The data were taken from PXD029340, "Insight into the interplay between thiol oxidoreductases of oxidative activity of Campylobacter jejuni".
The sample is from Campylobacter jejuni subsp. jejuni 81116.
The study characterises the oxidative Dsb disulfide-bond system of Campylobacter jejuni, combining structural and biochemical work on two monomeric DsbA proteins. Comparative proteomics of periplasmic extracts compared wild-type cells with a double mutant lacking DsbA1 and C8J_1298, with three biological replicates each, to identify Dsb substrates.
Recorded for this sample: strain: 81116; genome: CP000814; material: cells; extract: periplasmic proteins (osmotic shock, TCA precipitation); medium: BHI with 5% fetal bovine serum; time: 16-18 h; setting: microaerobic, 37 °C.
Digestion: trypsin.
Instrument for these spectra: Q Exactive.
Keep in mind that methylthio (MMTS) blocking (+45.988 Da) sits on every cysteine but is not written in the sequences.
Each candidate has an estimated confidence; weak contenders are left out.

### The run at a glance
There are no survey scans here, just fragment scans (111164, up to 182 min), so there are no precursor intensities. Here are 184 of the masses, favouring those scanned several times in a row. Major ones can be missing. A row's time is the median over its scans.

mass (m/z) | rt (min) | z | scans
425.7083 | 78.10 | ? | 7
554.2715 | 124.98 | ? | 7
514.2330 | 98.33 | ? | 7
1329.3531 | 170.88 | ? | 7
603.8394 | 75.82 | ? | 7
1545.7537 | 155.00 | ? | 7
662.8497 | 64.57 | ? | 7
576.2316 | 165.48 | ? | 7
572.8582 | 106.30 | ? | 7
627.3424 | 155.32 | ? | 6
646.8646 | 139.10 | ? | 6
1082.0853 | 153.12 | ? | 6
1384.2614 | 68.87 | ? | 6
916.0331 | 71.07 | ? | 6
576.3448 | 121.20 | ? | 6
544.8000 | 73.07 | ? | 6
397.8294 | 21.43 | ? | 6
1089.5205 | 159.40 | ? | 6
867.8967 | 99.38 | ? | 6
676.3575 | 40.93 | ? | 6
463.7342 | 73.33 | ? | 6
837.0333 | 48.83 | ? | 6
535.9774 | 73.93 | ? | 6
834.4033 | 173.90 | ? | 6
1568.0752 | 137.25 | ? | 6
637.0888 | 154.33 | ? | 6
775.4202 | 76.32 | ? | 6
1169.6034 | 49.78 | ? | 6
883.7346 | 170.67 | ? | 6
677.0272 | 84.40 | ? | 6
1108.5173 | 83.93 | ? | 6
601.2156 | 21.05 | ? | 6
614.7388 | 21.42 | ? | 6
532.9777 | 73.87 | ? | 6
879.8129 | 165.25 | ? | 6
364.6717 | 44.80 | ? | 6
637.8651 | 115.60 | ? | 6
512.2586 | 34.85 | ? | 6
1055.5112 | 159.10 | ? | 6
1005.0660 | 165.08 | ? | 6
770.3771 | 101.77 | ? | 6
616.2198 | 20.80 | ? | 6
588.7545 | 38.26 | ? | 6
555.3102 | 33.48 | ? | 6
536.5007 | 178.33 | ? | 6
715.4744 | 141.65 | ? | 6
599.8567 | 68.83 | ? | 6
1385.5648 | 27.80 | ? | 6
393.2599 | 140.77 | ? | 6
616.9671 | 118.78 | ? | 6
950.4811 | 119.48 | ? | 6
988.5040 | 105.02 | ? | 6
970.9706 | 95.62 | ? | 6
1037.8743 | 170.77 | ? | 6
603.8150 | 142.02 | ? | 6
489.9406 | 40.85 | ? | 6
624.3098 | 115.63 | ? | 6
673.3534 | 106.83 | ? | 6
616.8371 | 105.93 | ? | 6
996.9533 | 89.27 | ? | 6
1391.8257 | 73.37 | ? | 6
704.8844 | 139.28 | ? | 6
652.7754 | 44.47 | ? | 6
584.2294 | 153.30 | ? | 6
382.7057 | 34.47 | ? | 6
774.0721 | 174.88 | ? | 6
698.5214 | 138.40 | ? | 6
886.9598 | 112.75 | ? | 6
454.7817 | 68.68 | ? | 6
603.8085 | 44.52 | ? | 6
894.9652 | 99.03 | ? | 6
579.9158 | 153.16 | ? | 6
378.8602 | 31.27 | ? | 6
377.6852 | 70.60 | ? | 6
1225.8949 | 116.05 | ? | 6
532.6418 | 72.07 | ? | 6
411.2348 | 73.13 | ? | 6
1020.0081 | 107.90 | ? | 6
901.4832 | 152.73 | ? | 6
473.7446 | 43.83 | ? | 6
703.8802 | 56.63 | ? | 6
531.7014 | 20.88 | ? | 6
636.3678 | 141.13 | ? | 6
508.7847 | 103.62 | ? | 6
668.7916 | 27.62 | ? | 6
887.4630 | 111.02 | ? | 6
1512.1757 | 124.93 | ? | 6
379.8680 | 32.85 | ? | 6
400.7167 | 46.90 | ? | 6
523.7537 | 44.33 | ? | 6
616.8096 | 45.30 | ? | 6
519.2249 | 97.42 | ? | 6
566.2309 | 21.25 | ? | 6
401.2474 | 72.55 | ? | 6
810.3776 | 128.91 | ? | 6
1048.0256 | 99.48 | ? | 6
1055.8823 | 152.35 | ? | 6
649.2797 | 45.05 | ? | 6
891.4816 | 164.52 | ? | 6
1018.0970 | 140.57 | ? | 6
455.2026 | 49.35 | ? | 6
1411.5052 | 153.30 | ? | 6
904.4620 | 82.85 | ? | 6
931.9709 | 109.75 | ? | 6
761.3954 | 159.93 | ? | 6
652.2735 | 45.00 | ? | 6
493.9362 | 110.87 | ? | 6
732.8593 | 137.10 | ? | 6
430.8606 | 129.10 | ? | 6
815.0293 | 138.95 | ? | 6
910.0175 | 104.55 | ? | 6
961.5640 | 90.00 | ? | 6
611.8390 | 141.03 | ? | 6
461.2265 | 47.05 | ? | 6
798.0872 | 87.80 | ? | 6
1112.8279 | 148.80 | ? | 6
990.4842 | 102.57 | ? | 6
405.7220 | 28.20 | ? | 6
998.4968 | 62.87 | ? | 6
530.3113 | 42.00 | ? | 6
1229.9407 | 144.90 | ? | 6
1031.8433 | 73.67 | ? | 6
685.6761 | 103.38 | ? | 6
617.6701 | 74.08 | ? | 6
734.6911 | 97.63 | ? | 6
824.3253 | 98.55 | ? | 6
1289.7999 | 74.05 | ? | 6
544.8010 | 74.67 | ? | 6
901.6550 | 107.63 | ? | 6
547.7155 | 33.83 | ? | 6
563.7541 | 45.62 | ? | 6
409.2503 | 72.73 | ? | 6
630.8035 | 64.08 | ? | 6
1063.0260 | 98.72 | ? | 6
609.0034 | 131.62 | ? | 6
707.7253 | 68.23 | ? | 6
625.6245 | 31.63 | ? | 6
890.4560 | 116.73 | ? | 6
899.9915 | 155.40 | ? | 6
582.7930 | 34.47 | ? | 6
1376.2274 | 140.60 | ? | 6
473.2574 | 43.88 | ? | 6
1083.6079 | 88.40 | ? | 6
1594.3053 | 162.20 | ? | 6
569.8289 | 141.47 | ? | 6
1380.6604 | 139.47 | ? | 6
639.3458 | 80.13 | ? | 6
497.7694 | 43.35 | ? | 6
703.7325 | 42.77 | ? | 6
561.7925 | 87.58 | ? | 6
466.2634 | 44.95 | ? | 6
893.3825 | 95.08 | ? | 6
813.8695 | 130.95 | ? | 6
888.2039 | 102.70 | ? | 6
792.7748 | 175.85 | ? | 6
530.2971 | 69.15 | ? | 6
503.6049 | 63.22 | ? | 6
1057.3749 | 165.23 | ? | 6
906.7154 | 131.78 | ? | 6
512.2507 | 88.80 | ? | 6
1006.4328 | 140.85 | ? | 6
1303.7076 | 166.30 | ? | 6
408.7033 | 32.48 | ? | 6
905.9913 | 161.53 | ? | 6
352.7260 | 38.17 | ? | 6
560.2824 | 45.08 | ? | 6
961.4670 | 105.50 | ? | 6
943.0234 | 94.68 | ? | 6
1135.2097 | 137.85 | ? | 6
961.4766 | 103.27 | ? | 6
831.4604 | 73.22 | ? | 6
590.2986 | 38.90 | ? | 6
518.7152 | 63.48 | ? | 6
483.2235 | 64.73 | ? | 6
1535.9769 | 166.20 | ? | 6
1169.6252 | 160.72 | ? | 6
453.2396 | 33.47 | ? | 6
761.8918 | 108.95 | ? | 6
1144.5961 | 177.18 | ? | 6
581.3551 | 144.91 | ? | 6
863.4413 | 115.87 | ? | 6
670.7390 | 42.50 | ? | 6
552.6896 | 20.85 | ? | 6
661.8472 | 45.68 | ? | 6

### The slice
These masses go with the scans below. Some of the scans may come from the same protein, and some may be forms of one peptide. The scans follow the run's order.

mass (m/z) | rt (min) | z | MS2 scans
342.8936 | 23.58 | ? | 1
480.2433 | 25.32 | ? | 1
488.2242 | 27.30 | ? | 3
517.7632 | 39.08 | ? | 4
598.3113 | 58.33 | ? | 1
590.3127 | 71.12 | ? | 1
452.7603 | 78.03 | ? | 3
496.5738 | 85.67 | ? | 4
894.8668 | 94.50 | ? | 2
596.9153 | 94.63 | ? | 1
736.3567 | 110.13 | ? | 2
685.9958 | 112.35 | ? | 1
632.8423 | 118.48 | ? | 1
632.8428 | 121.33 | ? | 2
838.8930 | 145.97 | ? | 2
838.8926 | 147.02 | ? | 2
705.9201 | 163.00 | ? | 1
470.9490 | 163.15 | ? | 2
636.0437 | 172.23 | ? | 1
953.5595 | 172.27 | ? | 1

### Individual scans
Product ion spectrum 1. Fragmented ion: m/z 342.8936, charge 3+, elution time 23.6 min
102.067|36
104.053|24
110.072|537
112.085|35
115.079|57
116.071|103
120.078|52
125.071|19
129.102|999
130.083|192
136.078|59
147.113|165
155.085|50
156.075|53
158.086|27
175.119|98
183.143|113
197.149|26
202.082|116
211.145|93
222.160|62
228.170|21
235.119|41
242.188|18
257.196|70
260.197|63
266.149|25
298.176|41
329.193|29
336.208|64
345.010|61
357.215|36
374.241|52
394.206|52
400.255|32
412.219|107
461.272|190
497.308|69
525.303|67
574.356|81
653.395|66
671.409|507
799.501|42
Peak annotations: 147.113 (y1) | 260.197 (y2) | 374.241 (y3) | 461.272 (y4) | 574.356 (y5) | 671.409 (y6) | 336.208 (y6++) | 799.501 (y7) | 400.255 (y7++) | 228.170 (b2) | 129.102 (y1-H2O) | 242.188 (y2-H2O) | 357.215 (y3-NH3) | 653.395 (y6-H2O) | 211.145 (b2-NH3) | 298.176 (internal PLS) | 412.219 (internal PLSN) | 525.303 (internal PLSNL)
Best hit: VKKPLSNLK (99%)

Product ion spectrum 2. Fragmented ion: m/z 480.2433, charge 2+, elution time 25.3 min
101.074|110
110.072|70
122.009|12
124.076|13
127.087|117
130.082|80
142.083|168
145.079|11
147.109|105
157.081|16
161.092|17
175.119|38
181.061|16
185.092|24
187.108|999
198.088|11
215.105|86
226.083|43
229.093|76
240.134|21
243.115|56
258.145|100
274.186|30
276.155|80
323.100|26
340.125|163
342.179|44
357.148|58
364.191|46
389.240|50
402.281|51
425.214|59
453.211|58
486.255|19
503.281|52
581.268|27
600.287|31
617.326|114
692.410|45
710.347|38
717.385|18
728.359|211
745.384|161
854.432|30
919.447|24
Peak annotations: 276.155 (y2) | 389.240 (y3) | 503.281 (y4) | 617.326 (y5) | 745.384 (y6) | 215.105 (b2) | 258.145 (y2-H2O) | 486.255 (y4-NH3) | 728.359 (y6-NH3) | 364.191 (y6-H2O++) | 187.108 (a2) | 229.093 (internal NN) | 342.179 (internal VQN)
Best hit: DVQNNLEK (99%)

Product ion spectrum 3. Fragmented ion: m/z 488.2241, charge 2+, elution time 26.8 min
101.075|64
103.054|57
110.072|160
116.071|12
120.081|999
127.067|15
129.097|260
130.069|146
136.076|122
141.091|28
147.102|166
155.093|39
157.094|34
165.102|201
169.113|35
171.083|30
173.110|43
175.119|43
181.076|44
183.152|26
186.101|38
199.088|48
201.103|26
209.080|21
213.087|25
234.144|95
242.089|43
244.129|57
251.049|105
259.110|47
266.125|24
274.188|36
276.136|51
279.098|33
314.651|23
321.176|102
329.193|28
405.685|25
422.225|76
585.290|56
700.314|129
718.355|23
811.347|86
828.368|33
Peak annotations: 234.144 (y2) | 321.176 (y3) | 422.225 (y4) | 585.290 (y5) | 700.314 (y6) | 828.368 (y7) | 276.136 (b2) | 811.347 (y7-NH3) | 405.685 (y7-H2O++) | 259.110 (b2-NH3) | 279.098 (internal DY) | 120.081 (imm F) | 136.076 (imm Y)
Best hit: FQDYTSSK (99%)

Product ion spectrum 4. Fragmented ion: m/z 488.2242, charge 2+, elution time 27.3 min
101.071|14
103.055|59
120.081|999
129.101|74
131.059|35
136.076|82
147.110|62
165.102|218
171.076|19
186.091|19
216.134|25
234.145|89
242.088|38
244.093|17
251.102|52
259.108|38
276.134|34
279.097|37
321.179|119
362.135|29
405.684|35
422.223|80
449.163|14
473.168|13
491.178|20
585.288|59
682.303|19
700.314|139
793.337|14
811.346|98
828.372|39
Same precursor as scan 3. The peaks in common include scan 3's b2, y2, y3, y4, y5, y6 and y7.
Peak annotations: 234.145 (y2) | 321.179 (y3) | 422.223 (y4) | 585.288 (y5) | 700.314 (y6) | 828.372 (y7) | 276.134 (b2) | 129.101 (y1-H2O) | 216.134 (y2-H2O) | 682.303 (y6-H2O) | 811.346 (y7-NH3) | 405.684 (y7-H2O++) | 259.108 (b2-NH3) | 244.093 (internal QD) | 251.102 (internal DY-CO) | 279.097 (internal DY) | 101.071 (imm Q) | 120.081 (imm F) | 136.076 (imm Y)
Best hit: FQDYTSSK (99%)

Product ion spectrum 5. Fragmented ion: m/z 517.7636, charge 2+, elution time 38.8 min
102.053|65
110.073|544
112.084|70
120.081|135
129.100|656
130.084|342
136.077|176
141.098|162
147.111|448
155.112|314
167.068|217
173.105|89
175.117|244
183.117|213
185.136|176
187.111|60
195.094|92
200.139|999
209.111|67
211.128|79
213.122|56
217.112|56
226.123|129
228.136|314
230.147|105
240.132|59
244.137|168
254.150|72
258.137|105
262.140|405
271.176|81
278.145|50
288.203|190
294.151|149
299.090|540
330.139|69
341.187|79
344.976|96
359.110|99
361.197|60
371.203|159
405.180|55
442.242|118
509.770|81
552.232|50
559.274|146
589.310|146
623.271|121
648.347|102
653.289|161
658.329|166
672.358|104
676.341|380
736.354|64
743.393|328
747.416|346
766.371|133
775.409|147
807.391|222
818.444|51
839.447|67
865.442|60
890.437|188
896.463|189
Peak annotations: 147.111 (y1) | 294.151 (y2) | 552.232 (y4) | 623.271 (y5) | 736.354 (y6) | 807.391 (y7) | 228.136 (b2) | 130.084 (y1-NH3) | 405.180 (y3-H2O) | 559.274 (y5-CH4SO) | 672.358 (y6-CH4SO) | 743.393 (y7-CH4SO) | 200.139 (a2) | 271.176 (a3)
Best hit: NIALAEEM(+15.99)K (99%)

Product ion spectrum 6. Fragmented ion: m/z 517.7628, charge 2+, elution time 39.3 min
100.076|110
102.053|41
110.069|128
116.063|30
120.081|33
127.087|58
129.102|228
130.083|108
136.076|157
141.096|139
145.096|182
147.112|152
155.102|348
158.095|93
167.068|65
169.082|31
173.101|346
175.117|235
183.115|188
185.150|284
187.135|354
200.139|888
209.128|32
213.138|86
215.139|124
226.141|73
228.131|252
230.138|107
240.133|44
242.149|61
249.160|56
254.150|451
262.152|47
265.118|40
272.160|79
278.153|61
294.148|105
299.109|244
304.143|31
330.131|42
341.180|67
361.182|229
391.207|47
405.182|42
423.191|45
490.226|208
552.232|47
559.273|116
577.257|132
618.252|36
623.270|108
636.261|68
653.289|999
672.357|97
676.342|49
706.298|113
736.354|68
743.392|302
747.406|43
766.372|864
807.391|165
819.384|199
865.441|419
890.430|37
The same precursor as scan 5. Shared peaks include scan 5's b2, y1, y2, y4, y5, y6 and y7.
Peak annotations: 147.112 (y1) | 294.148 (y2) | 423.191 (y3) | 552.232 (y4) | 623.270 (y5) | 736.354 (y6) | 807.391 (y7) | 228.131 (b2) | 129.102 (y1-H2O) | 405.182 (y3-H2O) | 559.273 (y5-CH4SO) | 672.357 (y6-CH4SO) | 743.392 (y7-CH4SO) | 200.139 (a2)
Best hit: NIALAEEM(+15.99)K (99%)

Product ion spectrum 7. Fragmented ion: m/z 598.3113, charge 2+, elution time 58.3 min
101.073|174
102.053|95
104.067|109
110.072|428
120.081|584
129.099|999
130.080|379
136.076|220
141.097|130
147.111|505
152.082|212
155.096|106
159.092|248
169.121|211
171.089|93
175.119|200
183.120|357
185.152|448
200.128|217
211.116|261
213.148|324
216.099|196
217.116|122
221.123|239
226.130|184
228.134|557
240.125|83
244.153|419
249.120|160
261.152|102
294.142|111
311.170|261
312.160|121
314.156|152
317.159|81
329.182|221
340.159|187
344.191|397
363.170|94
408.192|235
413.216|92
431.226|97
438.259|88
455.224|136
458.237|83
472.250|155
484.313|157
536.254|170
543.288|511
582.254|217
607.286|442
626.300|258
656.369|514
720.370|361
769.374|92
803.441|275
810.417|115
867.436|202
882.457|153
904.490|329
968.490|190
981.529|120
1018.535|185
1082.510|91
Peak annotations: 147.111 (y1) | 294.142 (y2) | 408.192 (y4) | 536.254 (y5) | 607.286 (y6) | 720.370 (y7) | 867.436 (y8) | 968.490 (y9) | 1082.510 (y10) | 228.134 (b2) | 329.182 (b3) | 344.191 (y4-CH4SO) | 472.250 (y5-CH4SO) | 543.288 (y6-CH4SO) | 656.369 (y7-CH4SO) | 803.441 (y8-CH4SO) | 904.490 (y9-CH4SO) | 1018.535 (y10-CH4SO) | 311.170 (b3-H2O) | 312.160 (b3-NH3) | 458.237 (b4-H2O) | 120.081 (imm F)
Best hit: INTFLAQGGM(+15.99)K (99%)

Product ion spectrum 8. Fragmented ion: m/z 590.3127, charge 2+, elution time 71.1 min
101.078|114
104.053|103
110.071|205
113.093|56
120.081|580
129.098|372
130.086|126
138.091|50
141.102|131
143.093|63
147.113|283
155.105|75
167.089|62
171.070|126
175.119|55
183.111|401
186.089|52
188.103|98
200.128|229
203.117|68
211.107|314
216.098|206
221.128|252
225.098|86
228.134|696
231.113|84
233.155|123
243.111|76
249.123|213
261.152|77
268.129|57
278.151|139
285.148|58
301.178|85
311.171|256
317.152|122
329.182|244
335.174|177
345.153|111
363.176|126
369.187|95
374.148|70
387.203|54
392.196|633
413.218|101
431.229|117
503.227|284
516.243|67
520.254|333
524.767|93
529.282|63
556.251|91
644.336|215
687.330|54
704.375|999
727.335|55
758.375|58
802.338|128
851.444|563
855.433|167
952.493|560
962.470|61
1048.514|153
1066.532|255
Relative to scan 7, the neutral mass is about 16.00 Da lighter. Shared peaks include that scan's b2, b3 and y1. Shifted by that mass: that scan's y2 to 278.151, y4 to 392.196, y5 to 520.254, y7 to 704.375, y8 to 851.444.
Peak annotations: 147.113 (y1) | 278.151 (y2) | 335.174 (y3) | 392.196 (y4) | 520.254 (y5) | 704.375 (y7) | 851.444 (y8) | 952.493 (y9) | 1066.532 (y10) | 228.134 (b2) | 329.182 (b3) | 130.086 (y1-NH3) | 503.227 (y5-NH3) | 524.767 (y10-H2O++) | 211.107 (b2-NH3) | 311.171 (b3-H2O) | 186.089 (internal QG) | 188.103 (internal NT-CO) | 216.098 (internal NT) | 221.128 (internal TF-CO) | 231.113 (internal TF-H2O) | 243.111 (internal QGG) | 249.123 (internal TF) | 374.148 (internal QGGM) | 104.053 (imm M) | 120.081 (imm F)
Best hit: INTFLAQGGMK (99%)

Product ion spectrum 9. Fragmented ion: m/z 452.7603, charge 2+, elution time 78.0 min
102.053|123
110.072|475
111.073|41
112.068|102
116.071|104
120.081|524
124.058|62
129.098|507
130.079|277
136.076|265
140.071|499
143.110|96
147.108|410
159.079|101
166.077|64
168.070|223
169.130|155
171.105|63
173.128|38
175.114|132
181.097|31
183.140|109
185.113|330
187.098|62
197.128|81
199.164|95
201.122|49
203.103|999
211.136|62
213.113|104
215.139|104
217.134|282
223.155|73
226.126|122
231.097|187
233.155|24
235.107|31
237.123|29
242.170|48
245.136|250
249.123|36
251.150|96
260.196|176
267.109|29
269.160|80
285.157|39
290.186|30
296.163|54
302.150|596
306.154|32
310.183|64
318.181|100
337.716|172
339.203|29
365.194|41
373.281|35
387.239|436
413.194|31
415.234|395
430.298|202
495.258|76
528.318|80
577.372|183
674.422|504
Peak annotations: 260.196 (y2) | 373.281 (y3) | 430.298 (y4) | 577.372 (y5) | 674.422 (y6) | 337.716 (y6++) | 231.097 (b2) | 203.103 (a2) | 302.150 (internal PFG) | 318.181 (internal FGI) | 415.234 (internal PFGI) | 528.318 (internal PFGII) | 102.053 (imm E) | 120.081 (imm F)
Best hit: TEPFGIIK (99%)

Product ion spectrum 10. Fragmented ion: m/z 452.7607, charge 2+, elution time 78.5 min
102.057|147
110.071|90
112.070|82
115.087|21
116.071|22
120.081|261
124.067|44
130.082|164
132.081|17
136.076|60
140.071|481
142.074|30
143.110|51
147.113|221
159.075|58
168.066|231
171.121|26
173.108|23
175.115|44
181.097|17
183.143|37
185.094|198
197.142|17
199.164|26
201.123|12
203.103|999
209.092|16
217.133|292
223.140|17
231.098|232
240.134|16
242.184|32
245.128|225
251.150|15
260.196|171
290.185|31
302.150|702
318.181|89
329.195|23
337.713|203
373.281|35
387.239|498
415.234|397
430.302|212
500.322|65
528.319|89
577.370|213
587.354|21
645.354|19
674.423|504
Same precursor as scan 9. Recurring here: scan 9's b2, y2, y3, y4, y5, y6 and y6++.
Peak annotations: 147.113 (y1) | 260.196 (y2) | 373.281 (y3) | 430.302 (y4) | 577.370 (y5) | 674.423 (y6) | 337.713 (y6++) | 231.098 (b2) | 242.184 (y2-H2O) | 203.103 (a2) | 217.133 (internal PF-CO) | 245.128 (internal PF) | 302.150 (internal PFG) | 318.181 (internal FGI) | 415.234 (internal PFGI) | 528.319 (internal PFGII) | 120.081 (imm F)
Best hit: TEPFGIIK (99%)

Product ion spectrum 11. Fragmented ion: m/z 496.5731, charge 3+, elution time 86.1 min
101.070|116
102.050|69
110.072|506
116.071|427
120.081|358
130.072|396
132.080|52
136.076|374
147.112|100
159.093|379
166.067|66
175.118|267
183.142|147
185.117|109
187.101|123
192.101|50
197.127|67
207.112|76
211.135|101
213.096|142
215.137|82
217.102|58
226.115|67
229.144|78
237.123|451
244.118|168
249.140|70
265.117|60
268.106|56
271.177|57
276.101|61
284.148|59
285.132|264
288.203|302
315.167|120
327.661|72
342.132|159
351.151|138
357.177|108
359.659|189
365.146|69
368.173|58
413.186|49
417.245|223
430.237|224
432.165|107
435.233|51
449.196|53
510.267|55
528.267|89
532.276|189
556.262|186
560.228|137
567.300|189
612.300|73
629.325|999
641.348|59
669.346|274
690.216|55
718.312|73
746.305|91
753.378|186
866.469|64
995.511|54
Peak annotations: 175.118 (y1) | 288.203 (y2) | 417.245 (y3) | 532.276 (y4) | 629.325 (y5) | 315.167 (y5++) | 285.132 (b2) | 432.165 (b3) | 560.228 (b4) | 746.305 (b5) | 271.177 (y2-NH3) | 612.300 (y5-NH3) | 368.173 (b3-CH4SO) | 365.146 (b5-NH3++) | 718.312 (a5) | 276.101 (internal M(+15.99)Q) | 342.132 (internal PDE) | 101.070 (imm Q) | 110.072 (imm H) | 120.081 (imm F) | 159.093 (imm W)
Best hit: FHM(+15.99)QWLPDEIR (99%)
Probably mixed in: TYINELWHGPTR/3 at m/z 496.25, with 265.117 (b2) | 430.237 (y4) | 567.300 (y5) | 753.378 (y6) | 995.511 (y8)

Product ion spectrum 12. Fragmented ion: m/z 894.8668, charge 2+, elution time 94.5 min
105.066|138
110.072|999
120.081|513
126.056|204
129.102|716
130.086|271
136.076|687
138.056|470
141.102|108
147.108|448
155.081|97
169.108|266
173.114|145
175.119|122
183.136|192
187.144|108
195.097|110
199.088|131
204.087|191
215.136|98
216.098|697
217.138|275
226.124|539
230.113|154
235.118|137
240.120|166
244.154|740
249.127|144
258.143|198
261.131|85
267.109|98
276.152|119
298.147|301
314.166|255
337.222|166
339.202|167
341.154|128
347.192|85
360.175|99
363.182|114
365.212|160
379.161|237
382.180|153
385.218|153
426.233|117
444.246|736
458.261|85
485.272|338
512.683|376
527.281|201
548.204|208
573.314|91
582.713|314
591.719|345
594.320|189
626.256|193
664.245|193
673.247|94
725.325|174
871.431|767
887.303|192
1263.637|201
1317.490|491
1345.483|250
Peak annotations: 276.152 (y2) | 347.192 (y3) | 444.246 (y4) | 385.218 (b3) | 887.303 (b7) | 512.683 (b8++) | 548.204 (b9++) | 591.719 (b10++) | 1345.483 (b11) | 673.247 (b11++) | 129.102 (y1-H2O) | 130.086 (y1-NH3) | 258.143 (y2-H2O) | 426.233 (y4-H2O) | 582.713 (b10-H2O++) | 664.245 (b11-H2O++) | 1317.490 (a11) | 110.072 (imm H) | 120.081 (imm F) | 136.076 (imm Y)
Best hit: RLDCCGFHASYPAEK (99%)

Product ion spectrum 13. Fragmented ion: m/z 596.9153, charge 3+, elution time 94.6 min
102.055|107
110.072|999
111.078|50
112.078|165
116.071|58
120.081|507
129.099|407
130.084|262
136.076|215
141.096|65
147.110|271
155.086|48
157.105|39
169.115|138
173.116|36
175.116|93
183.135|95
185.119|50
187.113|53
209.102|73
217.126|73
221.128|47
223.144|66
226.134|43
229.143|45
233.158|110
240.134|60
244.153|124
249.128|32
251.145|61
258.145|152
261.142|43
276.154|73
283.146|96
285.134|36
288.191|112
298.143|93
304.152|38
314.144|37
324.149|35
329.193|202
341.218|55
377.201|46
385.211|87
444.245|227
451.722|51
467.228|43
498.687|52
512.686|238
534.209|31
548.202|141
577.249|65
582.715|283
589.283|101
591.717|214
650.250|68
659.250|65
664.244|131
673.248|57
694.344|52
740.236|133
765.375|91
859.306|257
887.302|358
The same neutral mass as scan 12, at another charge and at about the same time. Shared peaks include scan 12's b7, b8++, b9++, b10++, b11++, y2 and y4.
Peak annotations: 276.154 (y2) | 444.245 (y4) | 694.344 (y6) | 765.375 (y7) | 451.722 (y8++) | 534.209 (b4) | 740.236 (b6) | 887.302 (b7) | 512.686 (b8++) | 548.202 (b9++) | 591.717 (b10++) | 673.248 (b11++) | 130.084 (y1-NH3) | 258.145 (y2-H2O) | 582.715 (b10-H2O++) | 664.244 (b11-H2O++) | 859.306 (a7) | 209.102 (internal HA) | 285.134 (internal FH) | 102.055 (imm E) | 110.072 (imm H) | 120.081 (imm F) | 136.076 (imm Y)
Best hit: RLDCCGFHASYPAEK (99%)

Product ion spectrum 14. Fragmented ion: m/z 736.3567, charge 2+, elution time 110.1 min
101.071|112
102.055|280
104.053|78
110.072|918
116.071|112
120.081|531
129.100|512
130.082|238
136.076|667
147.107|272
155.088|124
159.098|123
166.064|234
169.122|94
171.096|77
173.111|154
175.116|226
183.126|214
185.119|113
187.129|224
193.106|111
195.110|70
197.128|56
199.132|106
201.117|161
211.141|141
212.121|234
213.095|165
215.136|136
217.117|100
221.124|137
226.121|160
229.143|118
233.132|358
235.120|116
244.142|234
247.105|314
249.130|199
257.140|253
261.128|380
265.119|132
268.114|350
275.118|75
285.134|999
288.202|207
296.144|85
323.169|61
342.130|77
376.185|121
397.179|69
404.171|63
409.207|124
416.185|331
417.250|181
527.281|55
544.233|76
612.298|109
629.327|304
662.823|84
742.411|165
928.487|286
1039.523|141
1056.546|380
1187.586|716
Against scan 11, the neutral mass is about 16.00 Da lighter. Recurring here: that scan's b2, y1, y2 and y5. Shifted by that mass: that scan's b4 to 544.233.
Peak annotations: 175.116 (y1) | 288.202 (y2) | 629.327 (y5) | 742.411 (y6) | 928.487 (y7) | 1056.546 (y8) | 1187.586 (y9) | 662.823 (y10++) | 285.134 (b2) | 544.233 (b4) | 612.298 (y5-NH3) | 1039.523 (y8-NH3) | 257.140 (a2) | 342.130 (internal PDE) | 101.071 (imm Q) | 102.055 (imm E) | 104.053 (imm M) | 110.072 (imm H) | 120.081 (imm F)
Best hit: FHMQWLPDEIR (90%)

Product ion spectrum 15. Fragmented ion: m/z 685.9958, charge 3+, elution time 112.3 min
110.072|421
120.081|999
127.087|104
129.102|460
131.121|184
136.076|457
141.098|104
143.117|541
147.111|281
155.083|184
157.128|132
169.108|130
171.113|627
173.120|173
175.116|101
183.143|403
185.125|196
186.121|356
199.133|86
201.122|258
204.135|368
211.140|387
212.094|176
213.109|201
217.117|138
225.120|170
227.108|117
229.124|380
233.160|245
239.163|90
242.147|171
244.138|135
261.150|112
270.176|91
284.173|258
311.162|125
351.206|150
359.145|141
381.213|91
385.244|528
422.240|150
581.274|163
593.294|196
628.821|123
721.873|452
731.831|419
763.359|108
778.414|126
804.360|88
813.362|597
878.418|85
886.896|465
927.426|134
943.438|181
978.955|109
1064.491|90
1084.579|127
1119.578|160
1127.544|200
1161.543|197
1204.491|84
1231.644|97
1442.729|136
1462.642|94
Peak annotations: 147.111 (y1) | 204.135 (y2) | 351.206 (y3) | 422.240 (y4) | 763.359 (y7) | 1119.578 (y10) | 628.821 (y11++) | 1462.642 (y13) | 731.831 (y13++) | 813.362 (y14++) | 886.896 (y15++) | 943.438 (y16++) | 978.955 (y17++) | 171.113 (b2) | 129.102 (y1-H2O) | 804.360 (y14-H2O++) | 143.117 (a2) | 201.122 (internal SL) | 110.072 (imm H) | 120.081 (imm F) | 136.076 (imm Y)
Best hit: VALFYGCHSLRPEDAFGK (99%)

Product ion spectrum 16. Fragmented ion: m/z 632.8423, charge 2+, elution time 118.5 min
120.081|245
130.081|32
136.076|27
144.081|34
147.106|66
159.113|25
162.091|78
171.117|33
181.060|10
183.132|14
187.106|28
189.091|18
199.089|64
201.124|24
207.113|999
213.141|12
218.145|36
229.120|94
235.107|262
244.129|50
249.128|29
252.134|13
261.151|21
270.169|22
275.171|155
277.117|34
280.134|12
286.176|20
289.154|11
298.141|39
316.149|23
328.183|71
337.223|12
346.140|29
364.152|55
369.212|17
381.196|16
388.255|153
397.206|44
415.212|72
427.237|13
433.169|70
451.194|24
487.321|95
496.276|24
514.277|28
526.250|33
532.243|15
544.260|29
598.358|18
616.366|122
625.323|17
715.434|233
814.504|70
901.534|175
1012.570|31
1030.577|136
Peak annotations: 275.171 (y3) | 388.255 (y4) | 487.321 (y5) | 616.366 (y6) | 715.434 (y7) | 814.504 (y8) | 901.534 (y9) | 1030.577 (y10) | 235.107 (b2) | 364.152 (b3) | 201.124 (y2-NH3) | 598.358 (y6-H2O) | 1012.570 (y10-H2O) | 346.140 (b3-H2O) | 433.169 (b4-H2O) | 532.243 (b5-H2O) | 207.113 (a2) | 159.113 (internal SV-CO) | 187.106 (internal SV) | 229.120 (internal VE) | 277.117 (internal FE) | 286.176 (internal SVV) | 298.141 (internal ESV-H2O) | 316.149 (internal ESV) | 120.081 (imm F)
Best hit: SFESVVEVLGAK (99%)

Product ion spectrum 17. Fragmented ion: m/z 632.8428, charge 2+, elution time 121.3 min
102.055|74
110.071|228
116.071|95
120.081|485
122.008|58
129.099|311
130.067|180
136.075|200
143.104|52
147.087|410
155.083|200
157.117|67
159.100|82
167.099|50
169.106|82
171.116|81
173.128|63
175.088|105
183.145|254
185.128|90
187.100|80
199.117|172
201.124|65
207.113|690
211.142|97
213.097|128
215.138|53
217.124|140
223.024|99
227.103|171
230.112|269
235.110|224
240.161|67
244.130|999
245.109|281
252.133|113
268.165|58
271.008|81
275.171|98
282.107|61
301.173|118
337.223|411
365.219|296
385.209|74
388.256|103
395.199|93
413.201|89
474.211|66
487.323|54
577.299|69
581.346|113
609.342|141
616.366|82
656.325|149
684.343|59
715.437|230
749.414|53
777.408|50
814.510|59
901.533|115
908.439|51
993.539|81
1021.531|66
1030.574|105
Same precursor as scan 16, but 3 min later. Recurring here: scan 16's y3, y4, y5, y6, y7, y8, y9 and y10.
Peak annotations: 275.171 (y3) | 388.256 (y4) | 487.323 (y5) | 616.366 (y6) | 715.437 (y7) | 814.510 (y8) | 901.533 (y9) | 1030.574 (y10) | 235.110 (b2) | 201.124 (y2-NH3) | 207.113 (a2) | 102.055 (imm E) | 120.081 (imm F)
Best hit: SFESVVEVLGAK (99%)

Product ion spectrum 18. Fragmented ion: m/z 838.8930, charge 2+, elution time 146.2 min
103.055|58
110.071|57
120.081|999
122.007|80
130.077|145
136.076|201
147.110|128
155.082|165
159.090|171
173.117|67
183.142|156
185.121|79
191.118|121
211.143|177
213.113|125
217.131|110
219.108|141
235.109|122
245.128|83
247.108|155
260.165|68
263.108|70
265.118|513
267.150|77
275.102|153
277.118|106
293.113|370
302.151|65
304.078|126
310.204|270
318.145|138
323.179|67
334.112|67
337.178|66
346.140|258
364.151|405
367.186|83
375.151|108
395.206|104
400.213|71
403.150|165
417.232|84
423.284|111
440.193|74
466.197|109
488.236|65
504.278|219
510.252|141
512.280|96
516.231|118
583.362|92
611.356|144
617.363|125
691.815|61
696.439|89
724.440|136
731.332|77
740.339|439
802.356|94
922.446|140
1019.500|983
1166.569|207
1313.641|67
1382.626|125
Peak annotations: 147.110 (y1) | 504.278 (y5) | 617.363 (y6) | 922.446 (y9) | 1019.500 (y10) | 510.252 (y10++) | 1166.569 (y11) | 1313.641 (y12) | 293.113 (b2) | 364.151 (b3) | 400.213 (y4-NH3) | 275.102 (b2-H2O) | 346.140 (b3-H2O) | 265.118 (a2) | 155.082 (internal PG) | 235.109 (internal YA) | 245.128 (internal FP) | 302.151 (internal FPG) | 304.078 (internal PGC) | 516.231 (internal PGCVL) | 120.081 (imm F) | 136.076 (imm Y)
Best hit: EYAFFPGCVLSQAAK (99%)

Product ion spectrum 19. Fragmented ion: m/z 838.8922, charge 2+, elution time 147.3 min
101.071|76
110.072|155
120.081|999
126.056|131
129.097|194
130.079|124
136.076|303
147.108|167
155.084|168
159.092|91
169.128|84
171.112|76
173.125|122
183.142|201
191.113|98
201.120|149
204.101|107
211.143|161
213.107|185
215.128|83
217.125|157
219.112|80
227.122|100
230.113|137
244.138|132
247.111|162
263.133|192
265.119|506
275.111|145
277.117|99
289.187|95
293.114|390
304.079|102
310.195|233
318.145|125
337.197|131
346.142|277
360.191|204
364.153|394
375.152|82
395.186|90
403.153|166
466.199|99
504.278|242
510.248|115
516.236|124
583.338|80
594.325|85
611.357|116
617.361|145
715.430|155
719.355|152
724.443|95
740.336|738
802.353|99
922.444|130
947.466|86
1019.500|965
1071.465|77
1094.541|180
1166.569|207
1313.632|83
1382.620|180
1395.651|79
Same precursor as scan 18. The peaks in common include that scan's b3, y5, y6, y9, y10, y10++, y11 and y12.
Peak annotations: 289.187 (y3) | 504.278 (y5) | 617.361 (y6) | 922.444 (y9) | 1019.500 (y10) | 510.248 (y10++) | 1166.569 (y11) | 1313.632 (y12) | 293.114 (b2) | 364.153 (b3) | 201.120 (y2-NH3) | 346.142 (b3-H2O) | 265.119 (a2) | 219.112 (internal AF) | 304.079 (internal PGC) | 101.071 (imm Q) | 120.081 (imm F) | 136.076 (imm Y)
Best hit: EYAFFPGCVLSQAAK (99%)

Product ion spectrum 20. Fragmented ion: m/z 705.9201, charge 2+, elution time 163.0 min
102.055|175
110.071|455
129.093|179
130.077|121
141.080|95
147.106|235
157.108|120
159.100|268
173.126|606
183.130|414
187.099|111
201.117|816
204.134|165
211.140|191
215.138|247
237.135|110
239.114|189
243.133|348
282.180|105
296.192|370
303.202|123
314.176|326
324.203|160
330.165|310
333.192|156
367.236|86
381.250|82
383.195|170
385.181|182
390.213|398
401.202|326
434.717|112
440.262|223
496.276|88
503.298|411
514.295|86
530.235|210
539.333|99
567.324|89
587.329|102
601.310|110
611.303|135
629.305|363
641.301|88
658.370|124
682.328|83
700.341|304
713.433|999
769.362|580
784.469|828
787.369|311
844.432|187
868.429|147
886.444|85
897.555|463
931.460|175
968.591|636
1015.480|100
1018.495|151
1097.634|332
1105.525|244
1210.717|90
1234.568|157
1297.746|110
Peak annotations: 333.192 (y2) | 390.213 (y3) | 503.298 (y4) | 713.433 (y6) | 784.469 (y7) | 897.555 (y8) | 968.591 (y9) | 1097.634 (y10) | 1210.717 (y11) | 1297.746 (y12) | 496.276 (b5-H2O) | 173.126 (a2) | 282.180 (internal IAP) | 330.165 (internal SLE) | 381.250 (internal PILG) | 401.202 (internal SLEA) | 567.324 (internal PILGW) | 102.055 (imm E)
Best hit: ISLEAIAPILGWK (99%)

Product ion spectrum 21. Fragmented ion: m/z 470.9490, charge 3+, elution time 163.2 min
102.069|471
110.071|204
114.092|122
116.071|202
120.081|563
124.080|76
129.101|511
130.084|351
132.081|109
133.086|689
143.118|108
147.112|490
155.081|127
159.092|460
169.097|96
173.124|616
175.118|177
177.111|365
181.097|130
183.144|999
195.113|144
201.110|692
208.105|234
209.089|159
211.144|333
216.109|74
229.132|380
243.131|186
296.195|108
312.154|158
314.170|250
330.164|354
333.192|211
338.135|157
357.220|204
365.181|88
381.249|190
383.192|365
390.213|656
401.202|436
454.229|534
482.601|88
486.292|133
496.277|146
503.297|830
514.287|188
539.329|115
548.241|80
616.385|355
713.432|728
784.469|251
The same neutral mass as scan 20, at another charge and at about the same time. Shared peaks include that scan's y2, y3, y4, y6 and y7.
Peak annotations: 147.112 (y1) | 333.192 (y2) | 390.213 (y3) | 503.297 (y4) | 616.385 (y5) | 713.432 (y6) | 357.220 (y6++) | 784.469 (y7) | 514.287 (b5) | 129.101 (y1-H2O) | 130.084 (y1-NH3) | 296.195 (b3-H2O) | 496.277 (b5-H2O) | 486.292 (a5) | 312.154 (internal SLE-H2O) | 314.170 (internal LEA) | 330.164 (internal SLE) | 381.249 (internal PILG) | 401.202 (internal SLEA) | 159.092 (imm W)
Best hit: ISLEAIAPILGWK (98%)

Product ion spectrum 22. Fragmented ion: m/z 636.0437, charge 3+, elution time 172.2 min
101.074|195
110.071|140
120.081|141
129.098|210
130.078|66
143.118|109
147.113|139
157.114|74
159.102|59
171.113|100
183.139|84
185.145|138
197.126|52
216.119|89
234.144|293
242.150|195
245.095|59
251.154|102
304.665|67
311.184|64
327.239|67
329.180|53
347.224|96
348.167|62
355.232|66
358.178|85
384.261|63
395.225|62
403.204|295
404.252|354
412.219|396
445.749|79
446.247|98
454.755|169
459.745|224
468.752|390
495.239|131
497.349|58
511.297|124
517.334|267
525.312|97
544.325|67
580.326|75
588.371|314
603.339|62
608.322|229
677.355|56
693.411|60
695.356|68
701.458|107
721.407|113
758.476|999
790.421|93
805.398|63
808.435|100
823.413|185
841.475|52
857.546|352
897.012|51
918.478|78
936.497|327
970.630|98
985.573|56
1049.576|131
Peak annotations: 147.113 (y1) | 234.144 (y2) | 404.252 (y4) | 517.334 (y5) | 588.371 (y6) | 701.458 (y7) | 758.476 (y8) | 857.546 (y9) | 970.630 (y10) | 358.178 (b3) | 608.322 (b5) | 304.665 (b5++) | 721.407 (b6) | 808.435 (b7) | 936.497 (b8) | 468.752 (b8++) | 1049.576 (b9) | 603.339 (b11++) | 544.325 (b5-CH4SO) | 790.421 (b7-H2O) | 918.478 (b8-H2O) | 459.745 (b8-H2O++) | 580.326 (a5) | 693.411 (a6) | 143.118 (internal GL-CO) | 171.113 (internal GL) | 242.150 (internal QL) | 245.095 (internal PM(+15.99)) | 329.180 (internal LSQ) | 355.232 (internal GLAL) | 495.239 (internal PM(+15.99)IH) | 695.356 (internal PM(+15.99)IHLS) | 110.071 (imm H)
Best hit: LPM(+15.99)IHLSQLVGLALGLSK (98%)

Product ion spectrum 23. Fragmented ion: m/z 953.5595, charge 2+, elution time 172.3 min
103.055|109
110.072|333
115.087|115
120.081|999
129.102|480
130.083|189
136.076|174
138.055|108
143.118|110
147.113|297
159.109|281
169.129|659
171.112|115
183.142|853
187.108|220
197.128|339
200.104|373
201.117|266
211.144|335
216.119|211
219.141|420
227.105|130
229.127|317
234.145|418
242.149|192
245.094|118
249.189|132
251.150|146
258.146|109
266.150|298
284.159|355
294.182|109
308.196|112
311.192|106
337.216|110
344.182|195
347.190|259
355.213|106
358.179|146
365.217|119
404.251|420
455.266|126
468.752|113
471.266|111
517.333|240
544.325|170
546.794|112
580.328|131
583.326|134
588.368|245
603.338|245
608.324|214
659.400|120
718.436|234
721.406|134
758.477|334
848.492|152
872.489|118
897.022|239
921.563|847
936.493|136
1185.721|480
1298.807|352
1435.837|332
The same neutral mass as scan 22, at another charge and at about the same time. Shared peaks include that scan's b8, b11++, y1, y2, y4, y5, y6 and y8.
Peak annotations: 147.113 (y1) | 234.145 (y2) | 404.251 (y4) | 517.333 (y5) | 588.368 (y6) | 758.477 (y8) | 1185.721 (y12) | 1298.807 (y13) | 718.436 (y14++) | 848.492 (y16++) | 897.022 (y17++) | 211.144 (b2) | 358.179 (b3) | 471.266 (b4) | 608.324 (b5) | 721.406 (b6) | 936.493 (b8) | 603.338 (b11++) | 129.102 (y1-H2O) | 294.182 (b3-CH4SO) | 544.325 (b5-CH4SO) | 580.328 (a5) | 921.563 (parent-CH4SO++) | 242.149 (internal GLA) | 258.146 (internal GLS) | 110.072 (imm H)
Best hit: LPM(+15.99)IHLSQLVGLALGLSK (99%)

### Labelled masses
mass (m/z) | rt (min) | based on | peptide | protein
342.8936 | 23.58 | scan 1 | VKKPLSNLK | Heterodisulfide reductase subunit B (A0AAN3U8C3)
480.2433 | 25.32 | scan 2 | DVQNNLEK | ggt
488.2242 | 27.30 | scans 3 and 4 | FQDYTSSK | Heterodisulfide reductase subunit B (A0AAN3U8C3)
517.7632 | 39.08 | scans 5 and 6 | NIALAEEM(+15.99)K | Heterodisulfide reductase subunit B (A0AAN3U8C3)
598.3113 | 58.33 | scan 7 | INTFLAQGGM(+15.99)K | Heterodisulfide reductase subunit B (A0AAN3U8C3)
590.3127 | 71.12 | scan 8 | INTFLAQGGMK | Heterodisulfide reductase subunit B (A0AAN3U8C3)
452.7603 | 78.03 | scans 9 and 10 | TEPFGIIK | ggt
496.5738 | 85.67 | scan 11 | FHM(+15.99)QWLPDEIR | ggt
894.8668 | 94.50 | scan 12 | RLDCCGFHASYPAEK | Heterodisulfide reductase subunit B (A0AAN3U8C3)
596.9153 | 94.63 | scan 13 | RLDCCGFHASYPAEK | Heterodisulfide reductase subunit B (A0AAN3U8C3)
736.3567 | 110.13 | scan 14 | FHMQWLPDEIR | ggt
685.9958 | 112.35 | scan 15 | VALFYGCHSLRPEDAFGK | Heterodisulfide reductase subunit B (A0AAN3U8C3)
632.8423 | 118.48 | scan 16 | SFESVVEVLGAK | Heterodisulfide reductase subunit B (A0AAN3U8C3)
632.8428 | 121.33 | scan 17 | SFESVVEVLGAK | Heterodisulfide reductase subunit B (A0AAN3U8C3)
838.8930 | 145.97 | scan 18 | EYAFFPGCVLSQAAK | Heterodisulfide reductase subunit B (A0AAN3U8C3)
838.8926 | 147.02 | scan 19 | EYAFFPGCVLSQAAK | Heterodisulfide reductase subunit B (A0AAN3U8C3)
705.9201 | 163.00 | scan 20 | ISLEAIAPILGWK | Heterodisulfide reductase subunit B (A0AAN3U8C3)
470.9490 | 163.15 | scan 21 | ISLEAIAPILGWK | Heterodisulfide reductase subunit B (A0AAN3U8C3)
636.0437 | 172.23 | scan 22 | LPM(+15.99)IHLSQLVGLALGLSK | Heterodisulfide reductase subunit B (A0AAN3U8C3)
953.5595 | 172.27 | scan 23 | LPM(+15.99)IHLSQLVGLALGLSK | Heterodisulfide reductase subunit B (A0AAN3U8C3)

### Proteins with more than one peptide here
- Scans 1, 3, 4, 5, 6, 7, 8, 12, 13, 15, 16, 17, 18, 19, 20, 21, 22 and 23: 10 peptides of Heterodisulfide reductase subunit B (JYC20_001555, A0AAN3U8C3). These scans cover residues 4-18, 22-34, 64-72, 101-111, 136-162, 171-182, 189-203, 242-249 and 252-269 of its 285 residues.
- Scans 2, 9, 10, 11 and 14: 3 peptides of Glutathione hydrolase proenzyme (ggt, Q29XW9). These scans cover residues 494-520 of its 556 residues.